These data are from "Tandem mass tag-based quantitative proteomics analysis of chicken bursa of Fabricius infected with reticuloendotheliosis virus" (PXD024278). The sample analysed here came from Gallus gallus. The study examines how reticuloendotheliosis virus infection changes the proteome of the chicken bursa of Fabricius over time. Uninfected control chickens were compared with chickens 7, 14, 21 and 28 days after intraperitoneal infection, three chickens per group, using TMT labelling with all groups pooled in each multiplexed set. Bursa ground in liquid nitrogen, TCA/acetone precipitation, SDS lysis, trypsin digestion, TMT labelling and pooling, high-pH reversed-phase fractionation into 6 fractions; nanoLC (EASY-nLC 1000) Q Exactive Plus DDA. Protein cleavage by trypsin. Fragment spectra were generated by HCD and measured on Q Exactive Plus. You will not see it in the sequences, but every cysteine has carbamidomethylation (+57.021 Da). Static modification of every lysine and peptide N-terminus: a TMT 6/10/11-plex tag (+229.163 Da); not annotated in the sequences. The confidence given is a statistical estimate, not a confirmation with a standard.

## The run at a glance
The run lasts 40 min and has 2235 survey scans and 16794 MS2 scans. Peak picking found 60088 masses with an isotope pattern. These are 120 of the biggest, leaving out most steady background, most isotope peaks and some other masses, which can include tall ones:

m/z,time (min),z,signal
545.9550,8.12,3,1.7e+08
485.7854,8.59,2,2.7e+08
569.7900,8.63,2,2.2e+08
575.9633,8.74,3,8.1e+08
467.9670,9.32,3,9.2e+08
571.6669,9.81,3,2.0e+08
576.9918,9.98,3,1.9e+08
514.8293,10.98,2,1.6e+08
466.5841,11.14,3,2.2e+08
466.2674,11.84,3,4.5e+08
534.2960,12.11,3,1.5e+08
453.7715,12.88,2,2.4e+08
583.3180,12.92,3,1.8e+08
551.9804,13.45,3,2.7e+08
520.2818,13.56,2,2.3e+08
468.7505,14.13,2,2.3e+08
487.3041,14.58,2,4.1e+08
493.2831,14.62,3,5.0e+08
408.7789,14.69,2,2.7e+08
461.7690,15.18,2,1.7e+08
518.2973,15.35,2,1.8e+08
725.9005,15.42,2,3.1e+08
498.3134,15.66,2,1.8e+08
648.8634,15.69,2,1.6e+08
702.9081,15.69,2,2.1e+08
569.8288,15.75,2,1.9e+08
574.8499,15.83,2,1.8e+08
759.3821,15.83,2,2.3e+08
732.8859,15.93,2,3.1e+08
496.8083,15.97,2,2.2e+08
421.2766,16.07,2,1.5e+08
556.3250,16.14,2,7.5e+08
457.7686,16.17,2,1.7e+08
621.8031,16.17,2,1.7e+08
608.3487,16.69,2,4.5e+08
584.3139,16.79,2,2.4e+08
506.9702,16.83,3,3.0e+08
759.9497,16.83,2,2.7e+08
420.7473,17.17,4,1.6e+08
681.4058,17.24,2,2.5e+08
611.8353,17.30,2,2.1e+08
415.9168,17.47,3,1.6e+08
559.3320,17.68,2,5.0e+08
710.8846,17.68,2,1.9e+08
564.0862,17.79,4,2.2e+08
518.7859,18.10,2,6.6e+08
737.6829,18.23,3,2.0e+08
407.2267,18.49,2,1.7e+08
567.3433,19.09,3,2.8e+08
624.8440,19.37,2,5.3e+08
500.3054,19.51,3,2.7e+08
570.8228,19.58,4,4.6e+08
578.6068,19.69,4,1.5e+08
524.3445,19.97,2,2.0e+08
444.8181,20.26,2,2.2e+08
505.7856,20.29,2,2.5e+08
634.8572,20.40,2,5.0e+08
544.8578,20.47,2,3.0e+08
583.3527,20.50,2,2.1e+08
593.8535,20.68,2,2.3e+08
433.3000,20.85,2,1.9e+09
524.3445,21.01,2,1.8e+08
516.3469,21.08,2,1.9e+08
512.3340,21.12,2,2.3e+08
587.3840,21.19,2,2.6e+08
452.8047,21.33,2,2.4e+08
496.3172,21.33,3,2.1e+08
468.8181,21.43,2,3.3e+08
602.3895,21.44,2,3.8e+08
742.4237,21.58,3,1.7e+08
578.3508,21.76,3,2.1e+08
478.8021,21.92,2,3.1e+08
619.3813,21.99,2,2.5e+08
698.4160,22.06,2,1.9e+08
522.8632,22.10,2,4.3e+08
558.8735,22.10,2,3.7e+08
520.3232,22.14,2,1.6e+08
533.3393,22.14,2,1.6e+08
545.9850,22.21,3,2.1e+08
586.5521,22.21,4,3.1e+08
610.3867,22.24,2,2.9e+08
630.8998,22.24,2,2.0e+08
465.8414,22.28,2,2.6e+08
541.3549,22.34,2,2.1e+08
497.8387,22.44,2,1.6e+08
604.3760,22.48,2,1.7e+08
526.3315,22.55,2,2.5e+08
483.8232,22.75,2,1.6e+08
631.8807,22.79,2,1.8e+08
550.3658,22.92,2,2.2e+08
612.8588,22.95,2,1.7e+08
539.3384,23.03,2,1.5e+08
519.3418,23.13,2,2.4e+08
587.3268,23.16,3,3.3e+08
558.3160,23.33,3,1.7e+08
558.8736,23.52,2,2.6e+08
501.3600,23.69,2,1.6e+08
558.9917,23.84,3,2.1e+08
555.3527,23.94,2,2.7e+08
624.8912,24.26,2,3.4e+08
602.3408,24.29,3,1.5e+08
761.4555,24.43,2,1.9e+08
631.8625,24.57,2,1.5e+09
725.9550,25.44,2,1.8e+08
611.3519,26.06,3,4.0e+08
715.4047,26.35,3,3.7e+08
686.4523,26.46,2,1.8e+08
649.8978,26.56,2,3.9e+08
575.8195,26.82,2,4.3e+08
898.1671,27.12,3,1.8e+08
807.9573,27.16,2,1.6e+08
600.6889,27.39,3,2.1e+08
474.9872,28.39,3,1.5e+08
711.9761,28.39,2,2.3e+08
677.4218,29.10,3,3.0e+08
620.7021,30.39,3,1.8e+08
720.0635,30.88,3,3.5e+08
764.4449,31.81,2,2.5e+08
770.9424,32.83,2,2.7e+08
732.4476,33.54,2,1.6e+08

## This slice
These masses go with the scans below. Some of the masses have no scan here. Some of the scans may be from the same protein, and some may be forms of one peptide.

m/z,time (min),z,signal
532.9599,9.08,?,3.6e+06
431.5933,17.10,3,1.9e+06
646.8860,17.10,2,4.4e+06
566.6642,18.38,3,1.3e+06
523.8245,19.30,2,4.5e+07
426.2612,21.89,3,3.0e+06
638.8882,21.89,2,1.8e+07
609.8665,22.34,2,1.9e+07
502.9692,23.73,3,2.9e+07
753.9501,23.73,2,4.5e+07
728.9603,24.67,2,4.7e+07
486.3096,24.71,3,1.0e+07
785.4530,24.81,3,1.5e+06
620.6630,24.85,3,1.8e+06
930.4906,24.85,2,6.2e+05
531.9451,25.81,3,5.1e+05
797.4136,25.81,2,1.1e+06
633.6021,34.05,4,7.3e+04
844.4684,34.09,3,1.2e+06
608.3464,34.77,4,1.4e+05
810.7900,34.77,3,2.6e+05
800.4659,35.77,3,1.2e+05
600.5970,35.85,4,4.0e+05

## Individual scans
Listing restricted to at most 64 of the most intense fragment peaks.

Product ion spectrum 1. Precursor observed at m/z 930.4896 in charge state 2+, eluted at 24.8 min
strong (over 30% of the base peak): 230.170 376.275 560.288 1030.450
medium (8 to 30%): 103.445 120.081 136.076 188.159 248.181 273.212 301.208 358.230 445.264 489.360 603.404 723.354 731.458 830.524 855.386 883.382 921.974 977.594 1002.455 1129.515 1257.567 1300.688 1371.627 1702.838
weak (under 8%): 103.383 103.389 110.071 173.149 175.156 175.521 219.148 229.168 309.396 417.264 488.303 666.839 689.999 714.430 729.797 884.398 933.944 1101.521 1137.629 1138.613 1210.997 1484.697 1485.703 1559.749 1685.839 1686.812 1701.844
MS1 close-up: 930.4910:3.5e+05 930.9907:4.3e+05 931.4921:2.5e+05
Plausible peptides:
  AGSDYCFVQNIK: 99%
Interpreted peaks: imm F (120.081), imm Y (136.076), intact tag (230.170), a1 (273.212), b1 (301.208), b2 (358.230), y1 (376.275), a3 (417.264), b3 (445.264), y2 (489.360), b4 (560.288), y3 (603.404), y4-NH3 (714.430), b5 (723.354), y4 (731.458), y5 (830.524), a6 (855.386), b6 (883.382), p-NH3++ (921.974), y6 (977.594), a7 (1002.455), b7 (1030.450), a8 (1101.521), b8 (1129.515), y7 (1137.629), b9 (1257.567), y8 (1300.688), b10 (1371.627), b11 (1484.697), y10-NH3 (1485.703), y11 (1559.749)

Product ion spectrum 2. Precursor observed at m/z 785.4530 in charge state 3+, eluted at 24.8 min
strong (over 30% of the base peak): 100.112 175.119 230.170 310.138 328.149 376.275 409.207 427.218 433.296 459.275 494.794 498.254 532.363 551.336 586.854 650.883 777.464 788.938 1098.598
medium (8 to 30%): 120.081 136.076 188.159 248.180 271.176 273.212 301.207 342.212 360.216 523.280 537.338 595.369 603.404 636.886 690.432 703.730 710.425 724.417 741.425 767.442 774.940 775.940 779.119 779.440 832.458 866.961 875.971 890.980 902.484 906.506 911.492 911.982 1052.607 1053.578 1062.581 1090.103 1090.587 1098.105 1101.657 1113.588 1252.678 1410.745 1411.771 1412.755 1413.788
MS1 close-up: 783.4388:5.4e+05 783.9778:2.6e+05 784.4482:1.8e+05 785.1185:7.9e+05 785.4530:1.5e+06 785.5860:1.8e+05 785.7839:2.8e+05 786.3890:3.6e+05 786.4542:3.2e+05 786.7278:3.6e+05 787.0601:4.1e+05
Plausible peptides:
  ASGKDAIAQFESSAVGK isolated at M+1: 99%
Interpreted peaks: imm F (120.081), intact tag (230.170), a1 (273.212), b1 (301.207), y1 (376.275), y2 (433.296), b5++ (459.275), b6++ (494.794), y3 (532.363), b7++ (551.336), b8++ (586.854), y4 (603.404), b9++ (650.883), y5 (690.432), b10++ (724.417), y6 (777.464), p-NH3+++ (779.440), b11++ (788.938), b12++ (832.458), b13-H2O++ (866.961), b13++ (875.971), b14-H2O++ (902.484), y7 (906.506), b14++ (911.492), y8 (1053.578), b7 (1101.657), y10 (1252.678)

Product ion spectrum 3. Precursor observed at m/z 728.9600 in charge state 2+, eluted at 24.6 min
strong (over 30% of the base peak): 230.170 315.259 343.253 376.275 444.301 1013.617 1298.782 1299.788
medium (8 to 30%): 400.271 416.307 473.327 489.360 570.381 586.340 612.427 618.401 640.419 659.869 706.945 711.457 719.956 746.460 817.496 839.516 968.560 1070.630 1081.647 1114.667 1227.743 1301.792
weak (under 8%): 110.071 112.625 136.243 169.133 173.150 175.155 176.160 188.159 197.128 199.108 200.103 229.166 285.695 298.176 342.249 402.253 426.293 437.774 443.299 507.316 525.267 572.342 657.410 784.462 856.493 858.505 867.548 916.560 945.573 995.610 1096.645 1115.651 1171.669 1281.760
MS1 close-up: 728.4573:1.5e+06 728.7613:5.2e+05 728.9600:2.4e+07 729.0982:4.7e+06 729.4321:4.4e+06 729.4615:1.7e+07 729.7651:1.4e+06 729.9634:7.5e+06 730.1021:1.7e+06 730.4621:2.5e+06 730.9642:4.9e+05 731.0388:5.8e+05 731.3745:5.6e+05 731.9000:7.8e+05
Plausible peptides:
  LTPVAQELK: 99%
Interpreted peaks: internal PV-CO (169.133), internal PV (197.128), internal TP (199.108), internal AQ (200.103), intact tag (230.170), internal TPV (298.176), a1 (315.259), b1 (343.253), y1 (376.275), a2 (416.307), b2-H2O (426.293), b2 (444.301), y2 (489.360), y7++ (507.316), internal PVAQE (525.267), a4 (612.427), y3 (618.401), b4 (640.419), b5 (711.457), p-H2O++ (719.956), y4 (746.460), y5 (817.496), b6 (839.516), y6 (916.560), b7 (968.560), y7-H2O (995.610), y7 (1013.617), b8 (1081.647), y8-H2O (1096.645), y8 (1114.667)

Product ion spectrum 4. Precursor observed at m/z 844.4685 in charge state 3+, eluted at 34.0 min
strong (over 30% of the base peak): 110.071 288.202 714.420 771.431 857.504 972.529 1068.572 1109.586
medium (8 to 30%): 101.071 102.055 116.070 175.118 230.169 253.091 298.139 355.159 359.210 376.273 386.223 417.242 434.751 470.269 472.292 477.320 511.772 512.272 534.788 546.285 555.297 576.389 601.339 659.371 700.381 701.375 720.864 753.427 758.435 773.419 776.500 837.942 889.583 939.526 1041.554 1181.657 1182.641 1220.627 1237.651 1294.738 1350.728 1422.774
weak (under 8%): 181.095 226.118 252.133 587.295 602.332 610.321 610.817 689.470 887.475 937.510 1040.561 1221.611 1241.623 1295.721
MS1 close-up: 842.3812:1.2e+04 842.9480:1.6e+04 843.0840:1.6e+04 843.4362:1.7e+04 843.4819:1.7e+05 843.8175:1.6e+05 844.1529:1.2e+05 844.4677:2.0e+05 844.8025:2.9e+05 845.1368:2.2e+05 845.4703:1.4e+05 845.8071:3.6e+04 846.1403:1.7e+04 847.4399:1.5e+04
Plausible peptides:
  ELELGPAELLQHDVVLEELR: 99%
Interpreted peaks: imm Q (101.071), imm E (102.055), imm H (110.071), y1 (175.118), internal GPA (226.118), intact tag (230.169), internal HD (253.091), y2 (288.202), internal PAE (298.139), internal GPAE (355.159), b1 (359.210), y3 (417.242), b2 (472.292), y4 (546.285), y9++ (555.297), b3 (601.339), y10-H2O++ (610.321), y10-NH3++ (610.817), y5 (659.371), b4 (714.420), b5-H2O (753.427), y6 (758.435), b5 (771.431), b13++ (837.942), y7 (857.504), b14++ (887.475), b7 (939.526), y8 (972.529), b8 (1068.572), y9 (1109.586), b9 (1181.657), y10-NH3 (1220.627), y10 (1237.651), b10 (1294.738), y11 (1350.728)
Likely also present: NQDLAPTAAEQASILSLVTK [z=3] - y1 (376.273), y2 (477.320), y3 (576.389), b3 (587.295), y4 (689.470), b4 (700.381), y5 (776.500), y6 (889.583)

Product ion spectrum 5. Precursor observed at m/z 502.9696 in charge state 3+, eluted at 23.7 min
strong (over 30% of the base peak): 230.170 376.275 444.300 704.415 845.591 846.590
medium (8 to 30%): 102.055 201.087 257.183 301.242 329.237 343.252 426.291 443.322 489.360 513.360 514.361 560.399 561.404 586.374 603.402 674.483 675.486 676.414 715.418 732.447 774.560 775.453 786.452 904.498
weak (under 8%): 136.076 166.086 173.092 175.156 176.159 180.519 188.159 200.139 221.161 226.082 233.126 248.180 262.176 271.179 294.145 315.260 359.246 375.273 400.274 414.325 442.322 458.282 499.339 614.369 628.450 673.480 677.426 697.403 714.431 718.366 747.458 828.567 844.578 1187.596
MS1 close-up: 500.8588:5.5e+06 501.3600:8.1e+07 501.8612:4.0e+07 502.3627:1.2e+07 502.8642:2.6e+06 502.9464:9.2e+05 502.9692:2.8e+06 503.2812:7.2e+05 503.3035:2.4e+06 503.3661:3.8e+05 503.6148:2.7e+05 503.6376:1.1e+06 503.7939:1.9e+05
Plausible peptides:
  LTPYAENLK: 99%
Interpreted peaks: imm E (102.055), imm Y (136.076), internal AE-CO (173.092), internal AE (201.087), intact tag (230.170), a1 (315.260), b1 (343.252), y1-NH3 (359.246), y1 (376.275), b2-H2O (426.291), b2 (444.300), y2 (489.360), a3 (513.360), y3-NH3 (586.374), y3 (603.402), b4 (704.415), y4-H2O (714.431), y4-NH3 (715.418), y4 (732.447), a5 (747.458), b5 (775.453), y5-NH3 (786.452), b6 (904.498)

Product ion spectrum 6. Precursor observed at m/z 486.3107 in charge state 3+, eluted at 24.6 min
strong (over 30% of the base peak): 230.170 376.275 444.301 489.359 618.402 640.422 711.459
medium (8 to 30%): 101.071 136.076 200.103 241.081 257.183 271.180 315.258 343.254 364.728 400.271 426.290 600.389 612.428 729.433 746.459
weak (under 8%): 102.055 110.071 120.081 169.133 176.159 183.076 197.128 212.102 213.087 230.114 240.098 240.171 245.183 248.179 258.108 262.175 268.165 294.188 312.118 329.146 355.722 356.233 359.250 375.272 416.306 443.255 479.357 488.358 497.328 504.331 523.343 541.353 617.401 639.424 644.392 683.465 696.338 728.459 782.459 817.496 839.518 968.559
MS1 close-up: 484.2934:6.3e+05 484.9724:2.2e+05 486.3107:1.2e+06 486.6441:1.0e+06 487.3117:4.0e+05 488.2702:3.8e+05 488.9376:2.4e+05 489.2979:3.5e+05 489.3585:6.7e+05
The same neutral mass as scan 3, in a different charge state and at about the same time. Recurring here: scan 3's b5, b6, b7, y1, y2, y3, y4 and y5.
Plausible peptides:
  LTPVAQELK: 99%
Interpreted peaks: imm Q (101.071), imm E (102.055), internal PV-CO (169.133), internal PV (197.128), internal AQ (200.103), internal QE-CO (230.114), intact tag (230.170), internal QE-H2O (240.098), y2++ (245.183), internal QE (258.108), internal PVA (268.165), a1 (315.258), internal AQE (329.146), b1 (343.254), y1-NH3 (359.250), y4-H2O++ (364.728), y1 (376.275), a2 (416.306), b2-H2O (426.290), b2 (444.301), y2 (489.359), b3-H2O (523.343), b3 (541.353), y3-H2O (600.389), a4 (612.428), y3 (618.402), b4 (640.422), a5 (683.465), b5 (711.459), y4-NH3 (729.433), y4 (746.459), y5 (817.496), b6 (839.518), b7 (968.559)

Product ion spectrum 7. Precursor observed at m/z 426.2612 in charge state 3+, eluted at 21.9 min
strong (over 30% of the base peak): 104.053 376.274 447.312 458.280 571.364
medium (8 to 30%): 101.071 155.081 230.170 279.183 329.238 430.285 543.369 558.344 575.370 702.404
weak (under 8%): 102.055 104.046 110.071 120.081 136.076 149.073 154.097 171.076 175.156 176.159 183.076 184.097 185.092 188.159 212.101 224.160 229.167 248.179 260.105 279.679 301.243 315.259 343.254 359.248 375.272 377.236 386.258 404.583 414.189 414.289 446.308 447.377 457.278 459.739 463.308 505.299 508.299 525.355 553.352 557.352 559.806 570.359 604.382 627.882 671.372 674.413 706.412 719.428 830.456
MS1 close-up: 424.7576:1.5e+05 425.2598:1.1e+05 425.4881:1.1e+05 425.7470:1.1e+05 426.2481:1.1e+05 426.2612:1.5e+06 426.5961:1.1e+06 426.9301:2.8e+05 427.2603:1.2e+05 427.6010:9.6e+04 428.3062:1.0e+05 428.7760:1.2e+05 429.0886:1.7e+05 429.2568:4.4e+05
Plausible peptides:
  VELMQAK: 99%
Interpreted peaks: imm Q (101.071), imm E (102.055), imm M (104.053), y2++ (224.160), intact tag (230.170), internal MQ (260.105), a1 (301.243), b1 (329.238), y1-NH3 (359.248), y1 (376.274), a2 (430.285), y2 (447.312), b2 (458.280), a3 (543.369), b3-H2O (553.352), y3-NH3 (558.344), b3 (571.364), y3 (575.370), a4 (674.413), b4 (702.404), y4 (706.412), b5 (830.456)

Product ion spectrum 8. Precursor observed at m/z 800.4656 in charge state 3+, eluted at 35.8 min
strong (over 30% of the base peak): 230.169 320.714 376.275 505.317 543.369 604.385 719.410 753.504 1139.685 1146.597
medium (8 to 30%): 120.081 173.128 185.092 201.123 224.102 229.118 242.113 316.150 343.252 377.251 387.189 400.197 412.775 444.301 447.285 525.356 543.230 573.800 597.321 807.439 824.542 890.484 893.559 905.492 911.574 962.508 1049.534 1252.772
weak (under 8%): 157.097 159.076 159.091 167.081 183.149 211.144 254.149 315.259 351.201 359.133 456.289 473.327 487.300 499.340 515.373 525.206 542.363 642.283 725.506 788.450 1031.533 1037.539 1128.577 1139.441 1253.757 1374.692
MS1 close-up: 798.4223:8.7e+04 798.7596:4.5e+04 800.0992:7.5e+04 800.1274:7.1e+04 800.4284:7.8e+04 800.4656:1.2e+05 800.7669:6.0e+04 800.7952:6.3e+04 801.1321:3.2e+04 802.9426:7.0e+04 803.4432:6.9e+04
Plausible peptides:
  ITVPIASIDIPSGWDVEK isolated at M+1: 90%
Interpreted peaks: internal PS-CO (157.097), internal AS (159.076), imm W (159.091), internal PS-H2O (167.081), internal TV-CO (173.128), internal PI-CO (183.149), internal PS (185.092), internal TV (201.123), internal PI (211.144), internal PSG-H2O (224.102), internal ID (229.118), intact tag (230.169), internal PSG (242.113), a1 (315.259), internal SID (316.150), b1 (343.252), y4-H2O++ (351.201), internal GWD (359.133), y1 (376.275), internal ASID (387.189), b2 (444.301), y2 (505.317), a3 (515.373), b3-H2O (525.356), b3 (543.369), y8++ (573.800), internal PIASID (597.321), y3 (604.385), internal PSGWDV (642.283), y4 (719.410), a5 (725.506), b5 (753.504), b6 (824.542), b7-H2O (893.559), y5 (905.492), b7 (911.574), y6 (962.508), y7-H2O (1031.533), y7 (1049.534), y8-H2O (1128.577), b9 (1139.685), y8 (1146.597), b10 (1252.772)

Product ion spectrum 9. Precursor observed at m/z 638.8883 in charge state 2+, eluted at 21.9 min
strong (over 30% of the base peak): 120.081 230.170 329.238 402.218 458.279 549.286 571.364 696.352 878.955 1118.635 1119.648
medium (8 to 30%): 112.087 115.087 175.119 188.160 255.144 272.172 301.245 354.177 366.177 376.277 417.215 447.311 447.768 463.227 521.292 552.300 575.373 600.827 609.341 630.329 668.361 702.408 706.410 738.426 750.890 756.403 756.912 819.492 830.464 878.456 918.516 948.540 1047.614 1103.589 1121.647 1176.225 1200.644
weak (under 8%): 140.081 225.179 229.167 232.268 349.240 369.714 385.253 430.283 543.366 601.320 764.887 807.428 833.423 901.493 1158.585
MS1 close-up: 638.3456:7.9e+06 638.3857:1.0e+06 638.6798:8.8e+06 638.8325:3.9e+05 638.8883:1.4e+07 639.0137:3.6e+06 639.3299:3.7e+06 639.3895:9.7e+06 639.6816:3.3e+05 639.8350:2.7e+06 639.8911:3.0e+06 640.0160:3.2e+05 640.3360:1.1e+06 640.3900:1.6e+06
The same neutral mass as scan 7, at another charge and at about the same time. Shared peaks include scan 7's b2, b3, b4, b5, y1, y2, y3 and y4.
Plausible peptides:
  VELMQAK: 99%
Interpreted peaks: intact tag (230.170), a1 (301.245), b1 (329.238), y1 (376.277), a2 (430.283), y2 (447.311), b2 (458.279), a3 (543.366), b3 (571.364), y3 (575.373), b4 (702.408), y4 (706.410), y5 (819.492), b5 (830.464), b6 (901.493), y6 (948.540)
Likely also present: GDFFPPERPQQLPR [z=3] - y1 (175.119), y2 (272.172), y3 (385.253), b2 (402.218), b3 (549.286), b4 (696.352), y6 (738.426)

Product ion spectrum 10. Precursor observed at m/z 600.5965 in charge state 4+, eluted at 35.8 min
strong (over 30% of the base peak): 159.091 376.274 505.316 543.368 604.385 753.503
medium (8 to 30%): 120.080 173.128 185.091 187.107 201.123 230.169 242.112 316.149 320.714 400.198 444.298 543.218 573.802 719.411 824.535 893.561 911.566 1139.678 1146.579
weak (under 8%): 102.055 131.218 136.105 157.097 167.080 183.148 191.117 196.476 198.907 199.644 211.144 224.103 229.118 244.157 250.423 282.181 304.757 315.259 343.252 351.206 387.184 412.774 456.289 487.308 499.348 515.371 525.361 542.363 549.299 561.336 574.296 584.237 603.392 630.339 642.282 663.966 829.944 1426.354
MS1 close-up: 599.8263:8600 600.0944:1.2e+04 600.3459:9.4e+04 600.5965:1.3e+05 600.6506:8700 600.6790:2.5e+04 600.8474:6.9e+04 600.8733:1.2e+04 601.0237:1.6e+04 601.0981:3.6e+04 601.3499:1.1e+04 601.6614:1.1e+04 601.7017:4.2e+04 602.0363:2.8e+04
Plausible peptides:
  ITVPIASIDIPSGWDVEK isolated at M+1: 99%
Interpreted peaks: imm E (102.055), internal PS-CO (157.097), imm W (159.091), internal PS-H2O (167.080), internal TV-CO (173.128), internal PI-CO (183.148), internal PS (185.091), internal TV (201.123), internal PI (211.144), internal PSG-H2O (224.103), internal ID (229.118), intact tag (230.169), internal PSG (242.112), y2-H2O++ (244.157), internal PIA (282.181), a1 (315.259), internal SID (316.149), b1 (343.252), y4-H2O++ (351.206), y1 (376.274), internal ASID (387.184), b2 (444.298), y2-H2O (487.308), y2 (505.316), a3 (515.371), b3-H2O (525.361), internal PSGWD (543.218), b3 (543.368), y8++ (573.802), y3 (604.385), y9++ (630.339), internal PSGWDV (642.282), y4 (719.411), b5 (753.503), b6 (824.535), b7-H2O (893.561), b7 (911.566), b9 (1139.678), y8 (1146.579)

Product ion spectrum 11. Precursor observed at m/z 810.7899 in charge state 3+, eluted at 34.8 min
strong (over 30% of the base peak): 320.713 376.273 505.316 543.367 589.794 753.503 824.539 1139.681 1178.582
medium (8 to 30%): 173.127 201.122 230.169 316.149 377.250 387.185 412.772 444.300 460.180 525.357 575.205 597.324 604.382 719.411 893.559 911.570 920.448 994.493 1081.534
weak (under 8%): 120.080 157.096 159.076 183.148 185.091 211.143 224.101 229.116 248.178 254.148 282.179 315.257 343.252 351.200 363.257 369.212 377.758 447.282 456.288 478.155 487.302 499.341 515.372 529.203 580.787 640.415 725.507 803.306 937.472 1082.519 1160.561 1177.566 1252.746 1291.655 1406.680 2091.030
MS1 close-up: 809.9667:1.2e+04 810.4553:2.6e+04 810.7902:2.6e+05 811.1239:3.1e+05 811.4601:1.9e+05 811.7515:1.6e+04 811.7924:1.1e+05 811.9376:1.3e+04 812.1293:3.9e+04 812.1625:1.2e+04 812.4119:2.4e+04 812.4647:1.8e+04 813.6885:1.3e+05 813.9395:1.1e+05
Plausible peptides:
  ITVPIASIDIPSGW[+31.9898]DVEK: 90%
Interpreted peaks: internal PS-CO (157.096), internal AS (159.076), internal TV-CO (173.127), internal PI-CO (183.148), internal PS (185.091), internal TV (201.122), internal PI (211.143), internal ID (229.116), intact tag (230.169), internal PIA (282.179), a1 (315.257), internal SID (316.149), b1 (343.252), y4-H2O++ (351.200), internal PIAS (369.212), y1 (376.273), internal ASID (387.185), b2 (444.300), internal PSGW[+31.9898] (460.180), internal SGW[+31.9898]D (478.155), y2-H2O (487.302), y2 (505.316), a3 (515.372), b3-H2O (525.357), b3 (543.367), internal PSGW[+31.9898]D (575.205), y8-H2O++ (580.787), y8++ (589.794), internal PIASID (597.324), y3 (604.382), b4 (640.415), y4 (719.411), a5 (725.507), b5 (753.503), b6 (824.539), b7-H2O (893.559), b7 (911.570), y5-NH3 (920.448), y5 (937.472), y6 (994.493), y7 (1081.534), b9 (1139.681), y8-H2O (1160.561), y8 (1178.582), y9 (1291.655), y10 (1406.680)

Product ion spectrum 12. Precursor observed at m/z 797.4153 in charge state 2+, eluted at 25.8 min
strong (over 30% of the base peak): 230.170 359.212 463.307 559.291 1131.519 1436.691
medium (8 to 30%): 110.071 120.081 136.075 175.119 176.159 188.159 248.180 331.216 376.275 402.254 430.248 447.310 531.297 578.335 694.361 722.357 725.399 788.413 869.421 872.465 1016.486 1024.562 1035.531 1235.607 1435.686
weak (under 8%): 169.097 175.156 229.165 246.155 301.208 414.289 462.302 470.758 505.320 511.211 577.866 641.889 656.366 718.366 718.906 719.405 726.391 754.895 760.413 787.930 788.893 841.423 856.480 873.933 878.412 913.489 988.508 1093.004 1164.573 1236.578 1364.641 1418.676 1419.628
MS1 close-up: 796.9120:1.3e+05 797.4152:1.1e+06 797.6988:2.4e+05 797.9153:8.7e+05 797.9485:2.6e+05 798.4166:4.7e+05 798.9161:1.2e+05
Plausible peptides:
  EAEYFFDSK: 99%
Interpreted peaks: imm F (120.081), imm Y (136.075), intact tag (230.170), a1 (331.216), b1 (359.212), y1 (376.275), a2 (402.254), b2 (430.248), y2 (463.307), a3 (531.297), b3 (559.291), y3 (578.335), a4 (694.361), b4 (722.357), y4 (725.399), p-H2O++ (788.413), p-NH3++ (788.893), a5 (841.423), b5 (869.421), y5 (872.465), b6 (1016.486), y6 (1035.531), b7 (1131.519), y7 (1164.573), y8 (1235.607)

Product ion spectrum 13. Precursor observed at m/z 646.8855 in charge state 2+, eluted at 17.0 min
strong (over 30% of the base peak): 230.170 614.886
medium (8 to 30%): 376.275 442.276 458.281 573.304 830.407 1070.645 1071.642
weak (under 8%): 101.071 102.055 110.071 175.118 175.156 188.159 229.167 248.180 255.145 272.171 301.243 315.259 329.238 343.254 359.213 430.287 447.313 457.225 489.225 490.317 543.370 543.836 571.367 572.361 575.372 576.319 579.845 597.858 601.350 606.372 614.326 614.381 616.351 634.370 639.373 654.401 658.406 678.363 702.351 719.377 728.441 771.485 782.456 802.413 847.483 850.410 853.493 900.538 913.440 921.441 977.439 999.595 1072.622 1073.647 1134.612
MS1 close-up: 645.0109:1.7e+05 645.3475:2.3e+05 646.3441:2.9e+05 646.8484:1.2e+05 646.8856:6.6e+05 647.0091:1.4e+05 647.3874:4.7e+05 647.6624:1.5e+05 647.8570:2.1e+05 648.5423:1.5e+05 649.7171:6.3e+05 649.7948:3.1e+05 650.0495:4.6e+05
Relative to scan 9, the neutral mass is about 15.99 Da heavier. Shared peaks include that scan's b1, b2, b3, y1, y2 and y3.
Plausible peptides:
  VELM[+15.9949]QAK: 90%
Interpreted peaks: imm Q (101.071), imm E (102.055), intact tag (230.170), a1 (301.243), b1 (329.238), y1 (376.275), a2 (430.287), y2 (447.313), b2 (458.281), a3 (543.370), b3 (571.367), y3 (575.372), p-CH4SO++ (614.886), b4-CH4SO (654.401), y4-CH4SO (658.406), b5-CH4SO (782.456), b6-CH4SO (853.493), y6-CH4SO (900.538)

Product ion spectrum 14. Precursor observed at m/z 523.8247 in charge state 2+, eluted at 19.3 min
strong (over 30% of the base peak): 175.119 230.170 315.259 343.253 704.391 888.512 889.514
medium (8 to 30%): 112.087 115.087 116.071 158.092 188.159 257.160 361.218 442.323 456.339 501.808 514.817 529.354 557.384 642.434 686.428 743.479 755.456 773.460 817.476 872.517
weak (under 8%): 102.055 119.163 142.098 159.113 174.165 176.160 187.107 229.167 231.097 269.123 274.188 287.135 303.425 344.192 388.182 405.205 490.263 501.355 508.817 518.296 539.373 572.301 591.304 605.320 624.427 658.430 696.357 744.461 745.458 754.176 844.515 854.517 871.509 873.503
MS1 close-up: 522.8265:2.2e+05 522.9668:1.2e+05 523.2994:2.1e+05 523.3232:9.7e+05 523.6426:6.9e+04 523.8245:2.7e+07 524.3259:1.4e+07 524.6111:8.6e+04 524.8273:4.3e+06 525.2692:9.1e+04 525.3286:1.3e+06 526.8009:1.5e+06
Plausible peptides:
  LLTESVR: 98%
Interpreted peaks: imm E (102.055), imm R-NH3 (112.087), y1-NH3 (158.092), internal SV-CO (159.113), y1 (175.119), internal SV (187.107), intact tag (230.170), internal TE (231.097), y2-NH3 (257.160), y2 (274.188), a1 (315.259), b1 (343.253), y3-NH3 (344.192), y3 (361.218), b2 (456.339), y4 (490.263), p-H2O++ (514.817), b3-H2O (539.373), b3 (557.384), y5 (591.304), a4 (658.430), b4 (686.428), y6 (704.391), b5-H2O (755.456), b5 (773.460), b6-H2O (854.517), b6 (872.517)

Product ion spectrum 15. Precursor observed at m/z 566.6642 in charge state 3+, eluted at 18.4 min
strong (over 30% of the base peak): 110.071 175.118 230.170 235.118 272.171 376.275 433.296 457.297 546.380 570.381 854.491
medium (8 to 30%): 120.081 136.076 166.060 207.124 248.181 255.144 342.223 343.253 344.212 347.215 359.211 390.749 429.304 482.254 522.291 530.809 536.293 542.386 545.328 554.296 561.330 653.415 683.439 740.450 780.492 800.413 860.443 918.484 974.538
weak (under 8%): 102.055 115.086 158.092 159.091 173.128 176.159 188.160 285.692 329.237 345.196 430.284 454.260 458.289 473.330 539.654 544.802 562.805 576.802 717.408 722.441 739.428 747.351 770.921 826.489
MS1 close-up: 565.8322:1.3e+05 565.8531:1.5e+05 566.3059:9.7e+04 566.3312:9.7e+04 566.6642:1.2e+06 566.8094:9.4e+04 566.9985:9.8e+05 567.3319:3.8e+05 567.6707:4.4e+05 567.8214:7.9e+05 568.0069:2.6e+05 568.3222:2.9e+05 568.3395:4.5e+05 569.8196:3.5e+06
Plausible peptides:
  NLIM[+15.9949]SNPHLGK: 99%
Interpreted peaks: imm H (110.071), internal PH-CO (207.124), intact tag (230.170), internal PH (235.118), y4++ (342.223), b1 (344.212), y1 (376.275), y5++ (390.749), a2 (429.304), y2 (433.296), b2 (457.297), a3 (542.386), p-CH4SO+++ (545.328), y3 (546.380), b3 (570.381), b8++ (576.802), b4-CH4SO (653.415), y4 (683.439), b5-CH4SO (740.450), y5 (780.492), b6-CH4SO (854.491), b6 (918.484)

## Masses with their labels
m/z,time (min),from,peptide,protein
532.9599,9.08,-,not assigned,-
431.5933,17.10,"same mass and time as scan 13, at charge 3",VELM[+15.9949]QAK,APOA1
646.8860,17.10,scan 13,VELM[+15.9949]QAK,APOA1
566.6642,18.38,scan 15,NLIM[+15.9949]SNPHLGK,PKP1
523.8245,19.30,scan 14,LLTESVR,TBCC
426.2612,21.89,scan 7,VELMQAK,APOA1
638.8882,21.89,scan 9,VELMQAK,APOA1
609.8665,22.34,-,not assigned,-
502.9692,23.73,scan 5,LTPYAENLK,APOA1
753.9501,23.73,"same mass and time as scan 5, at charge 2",LTPYAENLK,APOA1
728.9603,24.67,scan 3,LTPVAQELK,APOA1
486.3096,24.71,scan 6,LTPVAQELK,APOA1
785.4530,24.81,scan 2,ASGKDAIAQFESSAVGK isolated at M+1,APOA1
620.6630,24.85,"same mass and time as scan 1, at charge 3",AGSDYCFVQNIK,PKP1
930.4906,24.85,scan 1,AGSDYCFVQNIK,PKP1
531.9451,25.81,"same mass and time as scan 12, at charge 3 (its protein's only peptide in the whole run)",EAEYFFDSK,ZCCHC11 (rests on one peptide)
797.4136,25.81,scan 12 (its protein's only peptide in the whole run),EAEYFFDSK,ZCCHC11 (rests on one peptide)
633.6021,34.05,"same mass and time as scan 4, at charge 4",ELELGPAELLQHDVVLEELR,TBCC
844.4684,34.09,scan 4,ELELGPAELLQHDVVLEELR,TBCC
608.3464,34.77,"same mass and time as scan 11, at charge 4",ITVPIASIDIPSGW[+31.9898]DVEK,APOA1BP
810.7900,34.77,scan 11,ITVPIASIDIPSGW[+31.9898]DVEK,APOA1BP
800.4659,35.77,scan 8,ITVPIASIDIPSGWDVEK isolated at M+1,APOA1BP
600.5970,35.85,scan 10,ITVPIASIDIPSGWDVEK isolated at M+1,APOA1BP

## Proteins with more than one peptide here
- Scans 1 and 15: 2 peptides of Plakophilin-1 (PKP1, A0A8V1A511). These scans cover residues 140-151 and 655-665 of its 734 residues.
- Scans 2, 3, 5, 6, 7, 9 and 13: 4 peptides of Apolipoprotein A-I (APOA1, P08250). These scans cover residues 47-63, 142-150, 157-163 and 241-249 of its 264 residues.
- Scans 4 and 14: 2 peptides of Tubulin-specific chaperone C (TBCC, A0A8V0Z6M9). These scans cover residues 98-104 and 189-208 of its 342 residues.